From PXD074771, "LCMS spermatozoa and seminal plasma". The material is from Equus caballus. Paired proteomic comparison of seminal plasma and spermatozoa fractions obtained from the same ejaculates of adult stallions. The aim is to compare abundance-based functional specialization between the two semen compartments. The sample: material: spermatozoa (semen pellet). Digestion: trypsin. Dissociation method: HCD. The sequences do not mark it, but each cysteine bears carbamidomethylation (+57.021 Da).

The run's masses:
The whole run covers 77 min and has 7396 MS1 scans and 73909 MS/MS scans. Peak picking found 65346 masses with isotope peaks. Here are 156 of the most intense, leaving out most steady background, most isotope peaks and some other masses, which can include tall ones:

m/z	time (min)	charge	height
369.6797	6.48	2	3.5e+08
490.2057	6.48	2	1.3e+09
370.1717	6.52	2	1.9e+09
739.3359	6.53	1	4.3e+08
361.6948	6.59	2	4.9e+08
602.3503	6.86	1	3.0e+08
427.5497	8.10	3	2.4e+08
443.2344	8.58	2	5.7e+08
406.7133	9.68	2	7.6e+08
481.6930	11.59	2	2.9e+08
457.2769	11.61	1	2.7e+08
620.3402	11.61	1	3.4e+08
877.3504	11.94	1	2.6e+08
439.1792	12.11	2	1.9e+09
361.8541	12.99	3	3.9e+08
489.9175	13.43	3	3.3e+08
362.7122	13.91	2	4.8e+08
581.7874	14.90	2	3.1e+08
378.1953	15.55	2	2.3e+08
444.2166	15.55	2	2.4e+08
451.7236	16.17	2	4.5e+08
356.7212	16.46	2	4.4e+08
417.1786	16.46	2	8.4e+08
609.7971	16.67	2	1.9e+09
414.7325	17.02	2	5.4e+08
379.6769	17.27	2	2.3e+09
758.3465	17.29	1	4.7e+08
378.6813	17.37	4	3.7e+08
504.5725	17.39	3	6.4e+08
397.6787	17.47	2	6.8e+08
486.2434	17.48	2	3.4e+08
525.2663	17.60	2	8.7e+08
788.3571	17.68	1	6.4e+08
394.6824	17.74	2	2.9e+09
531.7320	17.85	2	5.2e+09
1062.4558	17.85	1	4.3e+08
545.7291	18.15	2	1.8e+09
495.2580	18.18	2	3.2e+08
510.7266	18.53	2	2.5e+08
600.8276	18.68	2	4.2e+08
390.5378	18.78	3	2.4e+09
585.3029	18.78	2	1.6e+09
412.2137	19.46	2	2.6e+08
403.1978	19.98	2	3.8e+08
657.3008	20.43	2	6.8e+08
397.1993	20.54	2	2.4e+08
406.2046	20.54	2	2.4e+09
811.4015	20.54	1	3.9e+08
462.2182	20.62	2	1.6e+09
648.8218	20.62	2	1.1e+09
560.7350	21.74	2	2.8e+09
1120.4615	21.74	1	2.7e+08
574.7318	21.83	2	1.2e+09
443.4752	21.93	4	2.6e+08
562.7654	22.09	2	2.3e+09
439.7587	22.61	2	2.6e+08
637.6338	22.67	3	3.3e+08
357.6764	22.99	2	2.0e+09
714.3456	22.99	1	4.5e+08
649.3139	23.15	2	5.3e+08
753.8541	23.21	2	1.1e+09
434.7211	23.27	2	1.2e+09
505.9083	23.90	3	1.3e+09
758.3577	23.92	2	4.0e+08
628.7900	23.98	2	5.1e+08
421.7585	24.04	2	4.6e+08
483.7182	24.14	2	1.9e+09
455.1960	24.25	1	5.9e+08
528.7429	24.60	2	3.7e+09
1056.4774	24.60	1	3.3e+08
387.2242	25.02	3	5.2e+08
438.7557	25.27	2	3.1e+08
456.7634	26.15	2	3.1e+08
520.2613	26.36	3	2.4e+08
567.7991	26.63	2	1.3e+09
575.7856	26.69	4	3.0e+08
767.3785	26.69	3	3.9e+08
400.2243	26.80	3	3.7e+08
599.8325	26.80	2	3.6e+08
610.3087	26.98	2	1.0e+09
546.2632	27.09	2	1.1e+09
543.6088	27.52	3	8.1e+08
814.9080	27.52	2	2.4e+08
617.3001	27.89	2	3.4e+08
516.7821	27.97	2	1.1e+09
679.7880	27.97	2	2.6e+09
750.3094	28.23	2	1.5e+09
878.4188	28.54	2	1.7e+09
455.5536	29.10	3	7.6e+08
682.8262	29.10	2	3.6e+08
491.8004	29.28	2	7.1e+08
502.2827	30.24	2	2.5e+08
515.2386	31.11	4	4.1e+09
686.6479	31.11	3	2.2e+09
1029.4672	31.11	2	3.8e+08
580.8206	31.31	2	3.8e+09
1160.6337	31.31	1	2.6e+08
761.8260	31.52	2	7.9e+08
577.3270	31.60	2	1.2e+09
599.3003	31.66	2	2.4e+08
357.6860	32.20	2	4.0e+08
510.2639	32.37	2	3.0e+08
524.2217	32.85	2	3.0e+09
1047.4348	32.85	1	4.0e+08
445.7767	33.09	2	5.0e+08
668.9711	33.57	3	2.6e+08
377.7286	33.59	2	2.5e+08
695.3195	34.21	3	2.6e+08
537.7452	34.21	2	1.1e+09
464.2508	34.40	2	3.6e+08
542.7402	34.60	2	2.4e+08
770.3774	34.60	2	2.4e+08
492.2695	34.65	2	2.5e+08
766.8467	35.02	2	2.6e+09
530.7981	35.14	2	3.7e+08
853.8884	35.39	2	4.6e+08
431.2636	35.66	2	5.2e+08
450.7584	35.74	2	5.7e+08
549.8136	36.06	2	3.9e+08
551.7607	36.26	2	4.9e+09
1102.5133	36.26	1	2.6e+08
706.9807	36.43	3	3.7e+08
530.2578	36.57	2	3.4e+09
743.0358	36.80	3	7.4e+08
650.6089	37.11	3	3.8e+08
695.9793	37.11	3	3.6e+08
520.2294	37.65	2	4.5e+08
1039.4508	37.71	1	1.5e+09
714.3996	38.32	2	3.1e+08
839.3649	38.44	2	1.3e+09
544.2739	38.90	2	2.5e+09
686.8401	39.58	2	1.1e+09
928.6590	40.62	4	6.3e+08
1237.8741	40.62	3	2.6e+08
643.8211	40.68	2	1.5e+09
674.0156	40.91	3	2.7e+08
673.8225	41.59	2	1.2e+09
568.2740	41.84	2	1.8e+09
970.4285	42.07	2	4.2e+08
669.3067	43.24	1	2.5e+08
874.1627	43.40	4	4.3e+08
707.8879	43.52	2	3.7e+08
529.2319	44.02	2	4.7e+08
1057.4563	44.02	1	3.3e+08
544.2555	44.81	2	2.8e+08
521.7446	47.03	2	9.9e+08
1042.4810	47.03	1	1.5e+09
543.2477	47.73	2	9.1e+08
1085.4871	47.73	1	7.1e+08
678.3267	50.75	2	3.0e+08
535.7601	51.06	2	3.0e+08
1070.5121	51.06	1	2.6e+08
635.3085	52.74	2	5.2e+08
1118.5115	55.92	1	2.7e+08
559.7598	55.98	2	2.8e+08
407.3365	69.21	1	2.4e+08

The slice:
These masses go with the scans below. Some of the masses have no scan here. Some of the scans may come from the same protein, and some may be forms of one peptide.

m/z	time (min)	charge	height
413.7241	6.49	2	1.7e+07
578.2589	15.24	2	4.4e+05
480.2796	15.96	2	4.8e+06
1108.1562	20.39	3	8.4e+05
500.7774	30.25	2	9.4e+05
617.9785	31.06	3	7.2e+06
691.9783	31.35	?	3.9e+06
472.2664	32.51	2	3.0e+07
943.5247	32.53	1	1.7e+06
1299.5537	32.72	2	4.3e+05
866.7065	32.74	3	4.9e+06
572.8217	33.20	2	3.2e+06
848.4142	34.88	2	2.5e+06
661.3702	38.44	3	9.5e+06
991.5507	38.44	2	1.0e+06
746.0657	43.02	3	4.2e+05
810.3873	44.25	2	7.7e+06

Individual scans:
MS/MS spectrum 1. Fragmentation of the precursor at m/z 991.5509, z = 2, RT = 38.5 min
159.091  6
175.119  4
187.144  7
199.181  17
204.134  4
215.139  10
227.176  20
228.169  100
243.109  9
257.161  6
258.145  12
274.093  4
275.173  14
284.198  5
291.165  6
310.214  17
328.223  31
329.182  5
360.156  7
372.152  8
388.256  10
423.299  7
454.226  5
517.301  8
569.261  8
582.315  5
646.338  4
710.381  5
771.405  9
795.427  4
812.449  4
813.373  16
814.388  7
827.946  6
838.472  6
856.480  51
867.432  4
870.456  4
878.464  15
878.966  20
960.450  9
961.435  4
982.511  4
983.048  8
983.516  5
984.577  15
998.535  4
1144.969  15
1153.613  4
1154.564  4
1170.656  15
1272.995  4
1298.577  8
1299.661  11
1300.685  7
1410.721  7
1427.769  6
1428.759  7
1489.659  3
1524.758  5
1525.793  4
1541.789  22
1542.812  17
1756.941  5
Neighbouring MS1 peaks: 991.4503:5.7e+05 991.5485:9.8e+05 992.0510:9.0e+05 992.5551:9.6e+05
Match: LITINQEWKPIEELQK
Reliability: 0.99
From: Chromosome 1 C15orf48 homolog (A0A9R1SP88)
Fragment assignments: 275.173 (y2 +QK); 388.256 (y3 +L); 517.301 (y4 +E); 646.338 (y5 +E); 856.480 (y7 +PI); 984.577 (y8 +K); 1170.656 (y9 +W); 1427.769 (y11 +QE); 1541.789 (y12 +N); 771.405 (y12++); 827.946 (y13++ +I); 878.464 (y14++ +T); 227.176 (b2 +LI); 328.223 (b3 +T); 812.449 (b7); 998.535 (b8 +W); 257.161 (y2-H2O); 258.145 (y2-NH3); 838.472 (y7-H2O); 1153.613 (y9-NH3); 1410.721 (y11-NH3); 1524.758 (y12-NH3); 310.214 (b3-H2O); 423.299 (b4-H2O); 795.427 (b7-NH3); 199.181 (a2); 983.048 (precursor-NH3++); 187.144 (internal IT-CO); 215.139 (internal IT); 243.109 (internal NQ); 329.182 (internal TIN); 372.152 (internal NQE); 582.315 (internal PIEEL); 159.091 (immonium W); 878.966 (y14++ isotope)

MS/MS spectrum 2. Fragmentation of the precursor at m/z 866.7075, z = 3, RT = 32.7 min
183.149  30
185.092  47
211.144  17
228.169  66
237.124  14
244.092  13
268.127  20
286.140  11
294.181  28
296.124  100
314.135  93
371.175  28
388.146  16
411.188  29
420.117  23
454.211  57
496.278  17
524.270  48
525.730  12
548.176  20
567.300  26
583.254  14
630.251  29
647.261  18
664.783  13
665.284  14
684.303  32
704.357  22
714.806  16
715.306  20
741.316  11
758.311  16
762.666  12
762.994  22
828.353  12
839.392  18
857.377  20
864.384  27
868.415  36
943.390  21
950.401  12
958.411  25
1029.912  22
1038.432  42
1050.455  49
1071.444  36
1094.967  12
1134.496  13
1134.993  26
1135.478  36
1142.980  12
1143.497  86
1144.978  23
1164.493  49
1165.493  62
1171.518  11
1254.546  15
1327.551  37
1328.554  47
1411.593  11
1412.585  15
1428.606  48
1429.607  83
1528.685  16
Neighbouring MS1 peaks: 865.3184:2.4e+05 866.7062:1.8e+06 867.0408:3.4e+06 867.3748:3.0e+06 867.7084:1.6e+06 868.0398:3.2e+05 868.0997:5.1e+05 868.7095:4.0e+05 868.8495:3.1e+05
Match: PSEPICGSDQVTYNGECHLCFK
Reliability: 0.99
From: Serine peptidase inhibitor Kazal type 8 (putative) (SPINK8, A0A5F5Q102)
Fragment assignments: 294.181 (y2 +FK); 454.211 (y3 +C); 567.300 (y4 +L); 704.357 (y5 +H); 864.384 (y6 +C); 1050.455 (y8 +GE); 525.730 (y8++); 1164.493 (y9 +N); 1327.551 (y10 +Y); 1428.606 (y11 +T); 714.806 (y11++); 1142.980 (y19++); 185.092 (b2 +PS); 314.135 (b3 +E); 411.188 (b4 +P); 524.270 (b5 +I); 684.303 (b6 +C); 741.316 (b7 +G); 828.353 (b8 +S); 943.390 (b9 +D); 1071.444 (b10 +Q); 1411.593 (y11-NH3); 296.124 (b3-H2O); 1254.546 (b12-NH3); 286.140 (a3); 496.278 (a5); 183.149 (internal PI-CO); 211.144 (internal PI); 244.092 (internal DQ); 371.175 (internal PIC); 388.146 (internal GSDQ); 420.117 (internal CGSD); 630.251 (internal PICGSD); 715.306 (y11++ isotope); 1165.493 (y9 isotope); 1328.554 (y10 isotope); 1412.585 (y11-NH3 isotope); 1429.607 (y11 isotope)

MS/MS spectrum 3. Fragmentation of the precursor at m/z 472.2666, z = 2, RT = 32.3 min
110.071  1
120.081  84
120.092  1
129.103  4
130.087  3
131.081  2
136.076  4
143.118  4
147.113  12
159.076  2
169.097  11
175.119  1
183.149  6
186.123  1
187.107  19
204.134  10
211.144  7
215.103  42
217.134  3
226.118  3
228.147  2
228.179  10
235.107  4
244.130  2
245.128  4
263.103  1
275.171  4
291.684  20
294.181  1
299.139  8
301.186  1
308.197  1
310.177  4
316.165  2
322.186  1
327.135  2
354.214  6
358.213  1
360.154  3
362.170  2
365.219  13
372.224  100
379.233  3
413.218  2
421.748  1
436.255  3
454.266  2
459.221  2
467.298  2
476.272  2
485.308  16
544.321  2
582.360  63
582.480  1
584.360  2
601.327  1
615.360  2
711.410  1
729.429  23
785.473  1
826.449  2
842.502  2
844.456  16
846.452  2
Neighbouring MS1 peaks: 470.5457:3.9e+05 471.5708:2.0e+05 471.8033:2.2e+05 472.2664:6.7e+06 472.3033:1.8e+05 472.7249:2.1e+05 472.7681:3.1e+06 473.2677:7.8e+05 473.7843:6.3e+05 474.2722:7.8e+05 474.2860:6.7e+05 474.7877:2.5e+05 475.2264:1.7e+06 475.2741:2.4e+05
Match: VDFPLPAGK
Reliability: 0.99
From: Serine peptidase inhibitor Kazal type 8 (putative) (SPINK8, A0A5F5Q102)
Fragment assignments: 147.113 (y1 +K); 204.134 (y2 +G); 275.171 (y3 +A); 372.224 (y4 +P); 485.308 (y5 +L); 582.360 (y6 +P); 291.684 (y6++); 729.429 (y7 +F); 365.219 (y7++); 844.456 (y8 +D); 215.103 (b2 +VD); 362.170 (b3 +F); 459.221 (b4 +P); 129.103 (y1-H2O); 130.087 (y1-NH3); 186.123 (y2-H2O); 354.214 (y4-H2O); 826.449 (y8-H2O); 187.107 (a2); 169.097 (internal PA); 183.149 (internal PL-CO); 211.144 (internal PL); 217.134 (internal FP-CO); 226.118 (internal PAG); 235.107 (internal DF-CO); 245.128 (internal FP); 263.103 (internal DF); 308.197 (internal PLP); 358.213 (internal FPL); 360.154 (internal DFP); 379.233 (internal PLPA); 436.255 (internal PLPAG); 120.081 (immonium F)

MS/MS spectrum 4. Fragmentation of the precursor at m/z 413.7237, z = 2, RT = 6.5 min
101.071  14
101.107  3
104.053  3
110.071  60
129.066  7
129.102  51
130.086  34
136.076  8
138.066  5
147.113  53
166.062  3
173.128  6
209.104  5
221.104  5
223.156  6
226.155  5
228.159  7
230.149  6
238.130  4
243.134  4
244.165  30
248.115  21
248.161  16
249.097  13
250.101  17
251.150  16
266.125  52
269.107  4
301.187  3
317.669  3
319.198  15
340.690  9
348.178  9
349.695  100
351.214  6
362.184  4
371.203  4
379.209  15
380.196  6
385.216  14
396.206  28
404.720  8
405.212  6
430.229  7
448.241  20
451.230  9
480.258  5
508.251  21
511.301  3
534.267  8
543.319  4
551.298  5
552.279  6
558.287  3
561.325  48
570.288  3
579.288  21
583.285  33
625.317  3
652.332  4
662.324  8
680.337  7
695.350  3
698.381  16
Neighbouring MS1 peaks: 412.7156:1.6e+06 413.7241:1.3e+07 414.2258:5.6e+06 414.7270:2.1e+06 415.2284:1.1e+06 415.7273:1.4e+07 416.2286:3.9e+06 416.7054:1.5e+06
Match: GAHLEATK
Reliability: 0.99
From: Serine peptidase inhibitor Kazal type 8 (putative) (SPINK8, A0A5F5Q102)
Fragment assignments: 147.113 (y1 +K); 248.161 (y2 +T); 319.198 (y3 +A); 448.241 (y4 +E); 561.325 (y5 +L); 698.381 (y6 +H); 349.695 (y6++); 385.216 (y7++ +A); 129.066 (b2 +GA); 266.125 (b3 +H); 379.209 (b4 +L); 508.251 (b5 +E); 579.288 (b6 +A); 680.337 (b7 +T); 129.102 (y1-H2O); 130.086 (y1-NH3); 230.149 (y2-H2O); 301.187 (y3-H2O); 430.229 (y4-H2O); 543.319 (y5-H2O); 340.690 (y6-H2O++); 248.115 (b3-H2O); 662.324 (b7-H2O); 101.071 (a2); 238.130 (a3); 351.214 (a4); 480.258 (a5); 404.720 (precursor-H2O++); 405.212 (precursor-NH3++); 209.104 (internal AH); 223.156 (internal HL-CO); 243.134 (internal LE); 251.150 (internal HL); 362.184 (internal HLE-H2O); 380.196 (internal HLE); 451.230 (internal AHLE); 101.107 (immonium K); 110.071 (immonium H)

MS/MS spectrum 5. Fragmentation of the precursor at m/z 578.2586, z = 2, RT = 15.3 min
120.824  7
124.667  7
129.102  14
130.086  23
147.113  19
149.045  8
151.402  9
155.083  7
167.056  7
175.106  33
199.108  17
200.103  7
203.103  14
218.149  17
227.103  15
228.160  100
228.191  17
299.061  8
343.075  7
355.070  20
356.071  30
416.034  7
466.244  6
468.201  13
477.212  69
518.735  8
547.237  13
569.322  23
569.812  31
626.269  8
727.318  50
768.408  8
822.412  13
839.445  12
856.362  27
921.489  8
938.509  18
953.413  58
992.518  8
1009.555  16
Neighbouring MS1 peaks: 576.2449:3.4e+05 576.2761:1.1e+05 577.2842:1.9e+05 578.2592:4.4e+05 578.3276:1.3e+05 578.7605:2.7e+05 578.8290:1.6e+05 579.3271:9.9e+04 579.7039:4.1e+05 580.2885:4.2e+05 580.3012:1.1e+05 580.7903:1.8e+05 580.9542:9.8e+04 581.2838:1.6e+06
Match: TTPETCYQR
Reliability: 0.99
From: Thymidine kinase 2, mitochondrial (TK2, F7DIC6)
Fragment assignments: 466.244 (y3 +YQR); 626.269 (y4 +C); 727.318 (y5 +T); 856.362 (y6 +E); 953.413 (y7 +P); 477.212 (y7++); 203.103 (b2 +TT); 468.201 (y7-H2O++); 518.735 (y8-H2O++); 175.106 (a2)

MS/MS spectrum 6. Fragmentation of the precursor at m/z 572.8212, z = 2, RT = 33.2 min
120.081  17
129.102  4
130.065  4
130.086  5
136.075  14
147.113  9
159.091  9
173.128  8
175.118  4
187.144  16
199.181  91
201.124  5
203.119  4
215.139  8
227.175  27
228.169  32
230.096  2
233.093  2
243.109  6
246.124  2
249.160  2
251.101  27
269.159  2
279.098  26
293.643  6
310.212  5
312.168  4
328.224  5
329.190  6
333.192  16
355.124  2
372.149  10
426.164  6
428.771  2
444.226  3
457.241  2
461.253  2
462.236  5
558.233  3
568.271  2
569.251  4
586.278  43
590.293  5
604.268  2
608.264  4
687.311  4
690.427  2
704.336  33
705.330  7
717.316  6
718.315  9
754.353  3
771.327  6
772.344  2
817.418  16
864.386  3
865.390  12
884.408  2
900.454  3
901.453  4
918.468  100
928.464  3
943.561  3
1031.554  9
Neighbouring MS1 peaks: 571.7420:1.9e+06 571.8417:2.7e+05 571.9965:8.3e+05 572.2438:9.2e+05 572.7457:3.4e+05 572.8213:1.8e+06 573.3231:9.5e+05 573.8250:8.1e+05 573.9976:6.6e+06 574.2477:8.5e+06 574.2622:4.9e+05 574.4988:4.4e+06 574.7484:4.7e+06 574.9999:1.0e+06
Against scan 1, this peptide measures about 837.46 Da lighter. Shared peaks include scan 1's b2 and b3. Moved by the same mass: that scan's y8 to 147.113 (y1 here), y9 to 333.192 (y2 here), y12 to 704.336 (y5 here).
Match: LITINQEWK
Reliability: 0.99
From: Chromosome 1 C15orf48 homolog (A0A9R1SP88)
Fragment assignments: 147.113 (y1 +K); 333.192 (y2 +W); 462.236 (y3 +E); 590.293 (y4 +Q); 704.336 (y5 +N); 817.418 (y6 +I); 918.468 (y7 +T); 1031.554 (y8 +I); 227.175 (b2 +LI); 328.224 (b3 +T); 129.102 (y1-H2O); 130.086 (y1-NH3); 444.226 (y3-H2O); 687.311 (y5-NH3); 900.454 (y7-H2O); 310.212 (b3-H2O); 199.181 (a2); 187.144 (internal IT-CO); 215.139 (internal IT); 243.109 (internal NQ); 372.149 (internal NQE); 457.241 (internal TINQ); 558.233 (internal NQEW); 159.091 (immonium W)

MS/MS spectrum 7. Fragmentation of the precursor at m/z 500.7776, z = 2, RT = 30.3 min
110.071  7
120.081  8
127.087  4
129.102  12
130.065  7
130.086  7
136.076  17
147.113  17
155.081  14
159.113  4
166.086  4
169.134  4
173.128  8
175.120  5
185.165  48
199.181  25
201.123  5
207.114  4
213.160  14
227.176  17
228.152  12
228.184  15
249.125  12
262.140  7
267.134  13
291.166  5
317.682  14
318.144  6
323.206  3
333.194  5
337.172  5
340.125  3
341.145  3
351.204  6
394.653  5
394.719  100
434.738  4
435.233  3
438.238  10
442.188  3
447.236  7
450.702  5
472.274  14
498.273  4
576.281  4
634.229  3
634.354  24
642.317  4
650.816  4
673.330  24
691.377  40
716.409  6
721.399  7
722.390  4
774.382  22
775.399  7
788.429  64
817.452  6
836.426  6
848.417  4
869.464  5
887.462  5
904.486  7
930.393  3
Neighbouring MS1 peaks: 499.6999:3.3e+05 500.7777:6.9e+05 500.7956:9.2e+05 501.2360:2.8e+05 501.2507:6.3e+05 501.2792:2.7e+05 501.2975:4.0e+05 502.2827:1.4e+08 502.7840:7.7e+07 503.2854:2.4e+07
Match: ILTPENWK
Reliability: 0.99
From: Thymidine kinase 2, mitochondrial (TK2, F7DIC6)
Fragment assignments: 147.113 (y1 +K); 333.194 (y2 +W); 447.236 (y3 +N); 576.281 (y4 +E); 673.330 (y5 +P); 337.172 (y5++); 774.382 (y6 +T); 887.462 (y7 +L); 227.176 (b2 +IL); 129.102 (y1-H2O); 130.086 (y1-NH3); 435.233 (y7-H2O++); 836.426 (b7-H2O); 199.181 (a2); 341.145 (internal PEN)

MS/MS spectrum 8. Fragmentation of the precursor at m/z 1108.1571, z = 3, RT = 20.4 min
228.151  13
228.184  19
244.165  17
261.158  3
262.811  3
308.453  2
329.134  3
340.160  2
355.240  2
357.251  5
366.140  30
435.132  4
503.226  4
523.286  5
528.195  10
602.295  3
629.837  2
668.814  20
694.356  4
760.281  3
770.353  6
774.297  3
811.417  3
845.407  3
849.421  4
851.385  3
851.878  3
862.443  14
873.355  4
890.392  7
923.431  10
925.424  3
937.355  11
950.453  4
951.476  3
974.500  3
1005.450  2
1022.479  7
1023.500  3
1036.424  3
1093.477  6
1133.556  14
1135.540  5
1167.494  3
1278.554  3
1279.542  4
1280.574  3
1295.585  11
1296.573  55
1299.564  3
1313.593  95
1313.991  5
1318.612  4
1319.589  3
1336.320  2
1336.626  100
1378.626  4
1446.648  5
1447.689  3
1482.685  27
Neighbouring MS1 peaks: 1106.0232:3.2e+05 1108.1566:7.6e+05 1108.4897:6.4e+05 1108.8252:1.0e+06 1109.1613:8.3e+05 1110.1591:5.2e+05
Match: unknown

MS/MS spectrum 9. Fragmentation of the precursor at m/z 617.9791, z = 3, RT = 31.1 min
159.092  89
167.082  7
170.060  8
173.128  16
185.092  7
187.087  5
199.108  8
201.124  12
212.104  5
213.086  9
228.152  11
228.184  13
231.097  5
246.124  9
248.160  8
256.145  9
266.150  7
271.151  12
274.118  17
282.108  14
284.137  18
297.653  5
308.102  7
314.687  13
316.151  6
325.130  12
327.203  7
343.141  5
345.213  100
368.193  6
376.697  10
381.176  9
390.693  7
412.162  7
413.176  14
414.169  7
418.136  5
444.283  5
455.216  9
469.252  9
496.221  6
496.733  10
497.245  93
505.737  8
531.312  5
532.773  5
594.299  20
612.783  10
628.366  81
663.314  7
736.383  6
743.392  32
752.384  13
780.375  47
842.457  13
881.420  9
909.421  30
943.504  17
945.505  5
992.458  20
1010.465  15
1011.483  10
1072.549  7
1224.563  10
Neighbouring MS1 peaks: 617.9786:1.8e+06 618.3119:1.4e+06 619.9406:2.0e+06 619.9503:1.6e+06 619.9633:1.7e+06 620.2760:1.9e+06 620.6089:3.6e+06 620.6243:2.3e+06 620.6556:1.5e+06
Match: RNPEPWETVDPSVPTK
Reliability: 0.99
From: Chromosome 1 C15orf48 homolog (A0A9R1SP88)
Fragment assignments: 248.160 (y2 +TK); 345.213 (y3 +P); 444.283 (y4 +V); 531.312 (y5 +S); 628.366 (y6 +P); 314.687 (y6++); 743.392 (y7 +D); 842.457 (y8 +V); 943.504 (y9 +T); 1072.549 (y10 +E); 271.151 (b2 +RN); 497.245 (b4 +PE); 594.299 (b5 +P); 297.653 (b5++); 780.375 (b6 +W); 390.693 (b6++); 909.421 (b7 +E); 455.216 (b7++); 1010.465 (b8 +T); 505.737 (b8++); 1224.563 (b10 +VD); 612.783 (b10++); 327.203 (y3-H2O); 992.458 (b8-H2O); 496.733 (b8-H2O++); 469.252 (a4); 752.384 (a6); 881.420 (a7); 167.082 (internal PS-H2O); 173.128 (internal TV-CO); 185.092 (internal PS); 199.108 (internal PT); 201.124 (internal TV); 212.104 (internal NP); 213.086 (internal DP); 231.097 (internal ET); 256.145 (internal PW-CO); 284.137 (internal PW); 316.151 (internal TVD); 159.092 (immonium W)

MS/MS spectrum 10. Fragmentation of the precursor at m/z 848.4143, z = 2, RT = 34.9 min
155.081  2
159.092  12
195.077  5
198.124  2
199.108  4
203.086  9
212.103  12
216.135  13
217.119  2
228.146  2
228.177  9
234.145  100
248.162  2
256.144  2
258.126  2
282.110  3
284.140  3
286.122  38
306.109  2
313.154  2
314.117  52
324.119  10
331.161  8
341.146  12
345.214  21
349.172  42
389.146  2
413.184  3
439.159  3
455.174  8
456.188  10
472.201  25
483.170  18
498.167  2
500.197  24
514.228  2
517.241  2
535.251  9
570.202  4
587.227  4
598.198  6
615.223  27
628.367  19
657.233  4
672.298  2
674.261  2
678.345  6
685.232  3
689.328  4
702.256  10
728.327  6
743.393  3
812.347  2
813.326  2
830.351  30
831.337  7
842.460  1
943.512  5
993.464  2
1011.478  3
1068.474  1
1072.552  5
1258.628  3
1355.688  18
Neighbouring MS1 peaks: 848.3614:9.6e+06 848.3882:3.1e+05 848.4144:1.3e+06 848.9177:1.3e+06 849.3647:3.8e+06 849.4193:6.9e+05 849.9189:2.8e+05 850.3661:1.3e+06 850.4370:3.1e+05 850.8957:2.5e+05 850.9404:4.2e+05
Relative to scan 9, the neutral mass is about 156.10 Da lighter. Recurring here: that scan's y2, y3, y6, y7, y8, y9 and y10. Shifted by that mass: scan 9's b4 to 341.146 (b3 here), b10 to 1068.474 (b9 here).
Match: NPEPWETVDPSVPTK
Reliability: 0.99
From: Chromosome 1 C15orf48 homolog (A0A9R1SP88)
Fragment assignments: 248.162 (y2 +TK); 345.214 (y3 +P); 628.367 (y6 +PSV); 743.393 (y7 +D); 842.460 (y8 +V); 943.512 (y9 +T); 1072.552 (y10 +E); 1258.628 (y11 +W); 1355.688 (y12 +P); 678.345 (y12++); 212.103 (b2 +NP); 341.146 (b3 +E); 1068.474 (b9); 195.077 (b2-NH3); 324.119 (b3-NH3); 313.154 (a3); 413.184 (internal EPW); 514.228 (internal PWET); 728.327 (internal PWETVD); 159.092 (immonium W)

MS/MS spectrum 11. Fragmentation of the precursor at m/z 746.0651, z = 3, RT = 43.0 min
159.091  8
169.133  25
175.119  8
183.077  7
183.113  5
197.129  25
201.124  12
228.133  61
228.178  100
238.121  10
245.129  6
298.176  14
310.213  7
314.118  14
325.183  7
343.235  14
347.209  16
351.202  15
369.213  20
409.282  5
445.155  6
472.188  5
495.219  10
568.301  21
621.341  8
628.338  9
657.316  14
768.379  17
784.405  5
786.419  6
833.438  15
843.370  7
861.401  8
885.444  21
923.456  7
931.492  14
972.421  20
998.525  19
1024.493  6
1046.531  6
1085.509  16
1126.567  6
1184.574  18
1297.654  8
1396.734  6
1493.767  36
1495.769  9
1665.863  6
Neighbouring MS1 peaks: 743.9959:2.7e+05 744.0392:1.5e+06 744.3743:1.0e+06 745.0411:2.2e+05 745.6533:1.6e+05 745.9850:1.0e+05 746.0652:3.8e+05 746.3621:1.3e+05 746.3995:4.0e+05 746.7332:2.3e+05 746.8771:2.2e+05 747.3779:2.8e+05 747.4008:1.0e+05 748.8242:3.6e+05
Match: GGLFPVTAPVLVIEADHNMQK
Reliability: 0.99
From: Thymidine kinase 2, mitochondrial (TK2, F7DIC6)
Fragment assignments: 657.316 (y5); 843.370 (y7 +AD); 972.421 (y8 +E); 1085.509 (y9 +I); 1184.574 (y10 +V); 1297.654 (y11 +L); 1396.734 (y12 +V); 1493.767 (y13 +P); 1665.863 (y15 +TA); 833.438 (y15++); 931.492 (y17++ +PV); 228.133 (b3 +GGL); 298.176 (internal PVT); 310.213 (internal PVL); 369.213 (internal PVTA); 409.282 (internal PVLV)

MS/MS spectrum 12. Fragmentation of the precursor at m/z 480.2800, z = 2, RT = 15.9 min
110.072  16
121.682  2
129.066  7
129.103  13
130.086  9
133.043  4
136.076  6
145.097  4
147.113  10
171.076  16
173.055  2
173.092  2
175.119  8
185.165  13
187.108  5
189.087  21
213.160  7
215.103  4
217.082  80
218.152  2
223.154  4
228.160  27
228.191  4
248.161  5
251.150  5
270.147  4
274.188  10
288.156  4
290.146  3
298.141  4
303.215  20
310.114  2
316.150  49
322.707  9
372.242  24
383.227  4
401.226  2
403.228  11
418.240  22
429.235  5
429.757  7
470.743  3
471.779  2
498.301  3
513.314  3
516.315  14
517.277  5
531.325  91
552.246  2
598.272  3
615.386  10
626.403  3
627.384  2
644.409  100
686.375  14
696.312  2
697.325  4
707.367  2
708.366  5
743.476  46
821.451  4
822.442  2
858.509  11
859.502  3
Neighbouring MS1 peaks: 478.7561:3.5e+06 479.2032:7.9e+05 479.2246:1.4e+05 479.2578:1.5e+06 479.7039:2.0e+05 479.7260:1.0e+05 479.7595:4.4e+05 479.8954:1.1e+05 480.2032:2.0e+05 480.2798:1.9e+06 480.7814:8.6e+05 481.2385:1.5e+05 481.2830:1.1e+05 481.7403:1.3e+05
Match: TDVIIDRK
Reliability: 0.99
From: Chromosome 1 C15orf48 homolog (A0A9R1SP88)
Fragment assignments: 147.113 (y1 +K); 303.215 (y2 +R); 418.240 (y3 +D); 531.325 (y4 +I); 644.409 (y5 +I); 322.707 (y5++); 743.476 (y6 +V); 372.242 (y6++); 858.509 (y7 +D); 429.757 (y7++); 217.082 (b2 +TD); 316.150 (b3 +V); 429.235 (b4 +I); 129.103 (y1-H2O); 130.086 (y1-NH3); 513.314 (y4-H2O); 626.403 (y5-H2O); 627.384 (y5-NH3); 298.141 (b3-H2O); 189.087 (a2); 288.156 (a3); 185.165 (internal VI-CO); 187.108 (internal DV-CO); 213.160 (internal VI); 215.103 (internal DV); 498.301 (internal IIDR)

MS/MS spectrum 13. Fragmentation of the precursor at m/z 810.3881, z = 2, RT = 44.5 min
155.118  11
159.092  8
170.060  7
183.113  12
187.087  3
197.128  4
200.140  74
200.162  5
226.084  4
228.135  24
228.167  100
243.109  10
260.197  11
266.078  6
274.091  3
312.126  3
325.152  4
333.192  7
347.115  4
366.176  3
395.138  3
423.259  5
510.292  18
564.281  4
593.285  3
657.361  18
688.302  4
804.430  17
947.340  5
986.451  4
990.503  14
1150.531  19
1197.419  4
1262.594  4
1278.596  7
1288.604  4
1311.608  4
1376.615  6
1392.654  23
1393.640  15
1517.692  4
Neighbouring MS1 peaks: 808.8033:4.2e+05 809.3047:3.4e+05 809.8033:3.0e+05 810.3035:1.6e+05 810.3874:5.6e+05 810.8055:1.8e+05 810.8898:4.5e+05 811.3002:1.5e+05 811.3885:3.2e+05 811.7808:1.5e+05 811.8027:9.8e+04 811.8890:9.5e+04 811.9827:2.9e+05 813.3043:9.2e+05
Match: NINQCWFFSYIK
Reliability: 0.99
From: Serine peptidase inhibitor Kazal type 8 (putative) (SPINK8, A0A5F5Q102)
Fragment assignments: 260.197 (y2 +IK); 423.259 (y3 +Y); 510.292 (y4 +S); 657.361 (y5 +F); 804.430 (y6 +F); 990.503 (y7 +W); 1150.531 (y8 +C); 1278.596 (y9 +Q); 1392.654 (y10 +N); 228.135 (b2 +NI); 688.302 (y10-NH3++); 325.152 (b3-NH3); 200.140 (a2); 243.109 (internal NQ); 347.115 (internal CW); 159.092 (immonium W)

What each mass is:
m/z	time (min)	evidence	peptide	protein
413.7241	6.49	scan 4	GAHLEATK	SPINK8
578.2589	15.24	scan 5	TTPETCYQR	TK2
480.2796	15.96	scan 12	TDVIIDRK	Chromosome 1 C15orf48 homolog (A0A9R1SP88)
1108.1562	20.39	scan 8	unknown	-
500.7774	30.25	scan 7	ILTPENWK	TK2
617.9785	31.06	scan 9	RNPEPWETVDPSVPTK	Chromosome 1 C15orf48 homolog (A0A9R1SP88)
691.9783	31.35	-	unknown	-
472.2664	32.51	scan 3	VDFPLPAGK	SPINK8
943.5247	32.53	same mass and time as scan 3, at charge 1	VDFPLPAGK	SPINK8
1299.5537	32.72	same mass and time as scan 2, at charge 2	PSEPICGSDQVTYNGECHLCFK	SPINK8
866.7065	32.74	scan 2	PSEPICGSDQVTYNGECHLCFK	SPINK8
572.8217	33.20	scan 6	LITINQEWK	Chromosome 1 C15orf48 homolog (A0A9R1SP88)
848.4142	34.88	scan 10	NPEPWETVDPSVPTK	Chromosome 1 C15orf48 homolog (A0A9R1SP88)
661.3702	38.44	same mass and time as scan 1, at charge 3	LITINQEWKPIEELQK	Chromosome 1 C15orf48 homolog (A0A9R1SP88)
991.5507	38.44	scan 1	LITINQEWKPIEELQK	Chromosome 1 C15orf48 homolog (A0A9R1SP88)
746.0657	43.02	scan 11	GGLFPVTAPVLVIEADHNMQK	TK2
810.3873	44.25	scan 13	NINQCWFFSYIK	SPINK8

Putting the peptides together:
- Scans 1, 6, 9, 10 and 12: 5 peptides of Chromosome 1 C15orf48 homolog (A0A9R1SP88). These scans cover residues 96-135 of its 141 residues.
- Scans 2, 3, 4 and 13: 4 peptides of Serine peptidase inhibitor Kazal type 8 (putative) (SPINK8, A0A5F5Q102). These scans cover residues 22-38 and 44-77 of its 96 residues.
- Scans 5, 7 and 11: 3 peptides of Thymidine kinase 2, mitochondrial (TK2, F7DIC6). These scans cover residues 228-236, 267-287 and 299-306 of its 309 residues.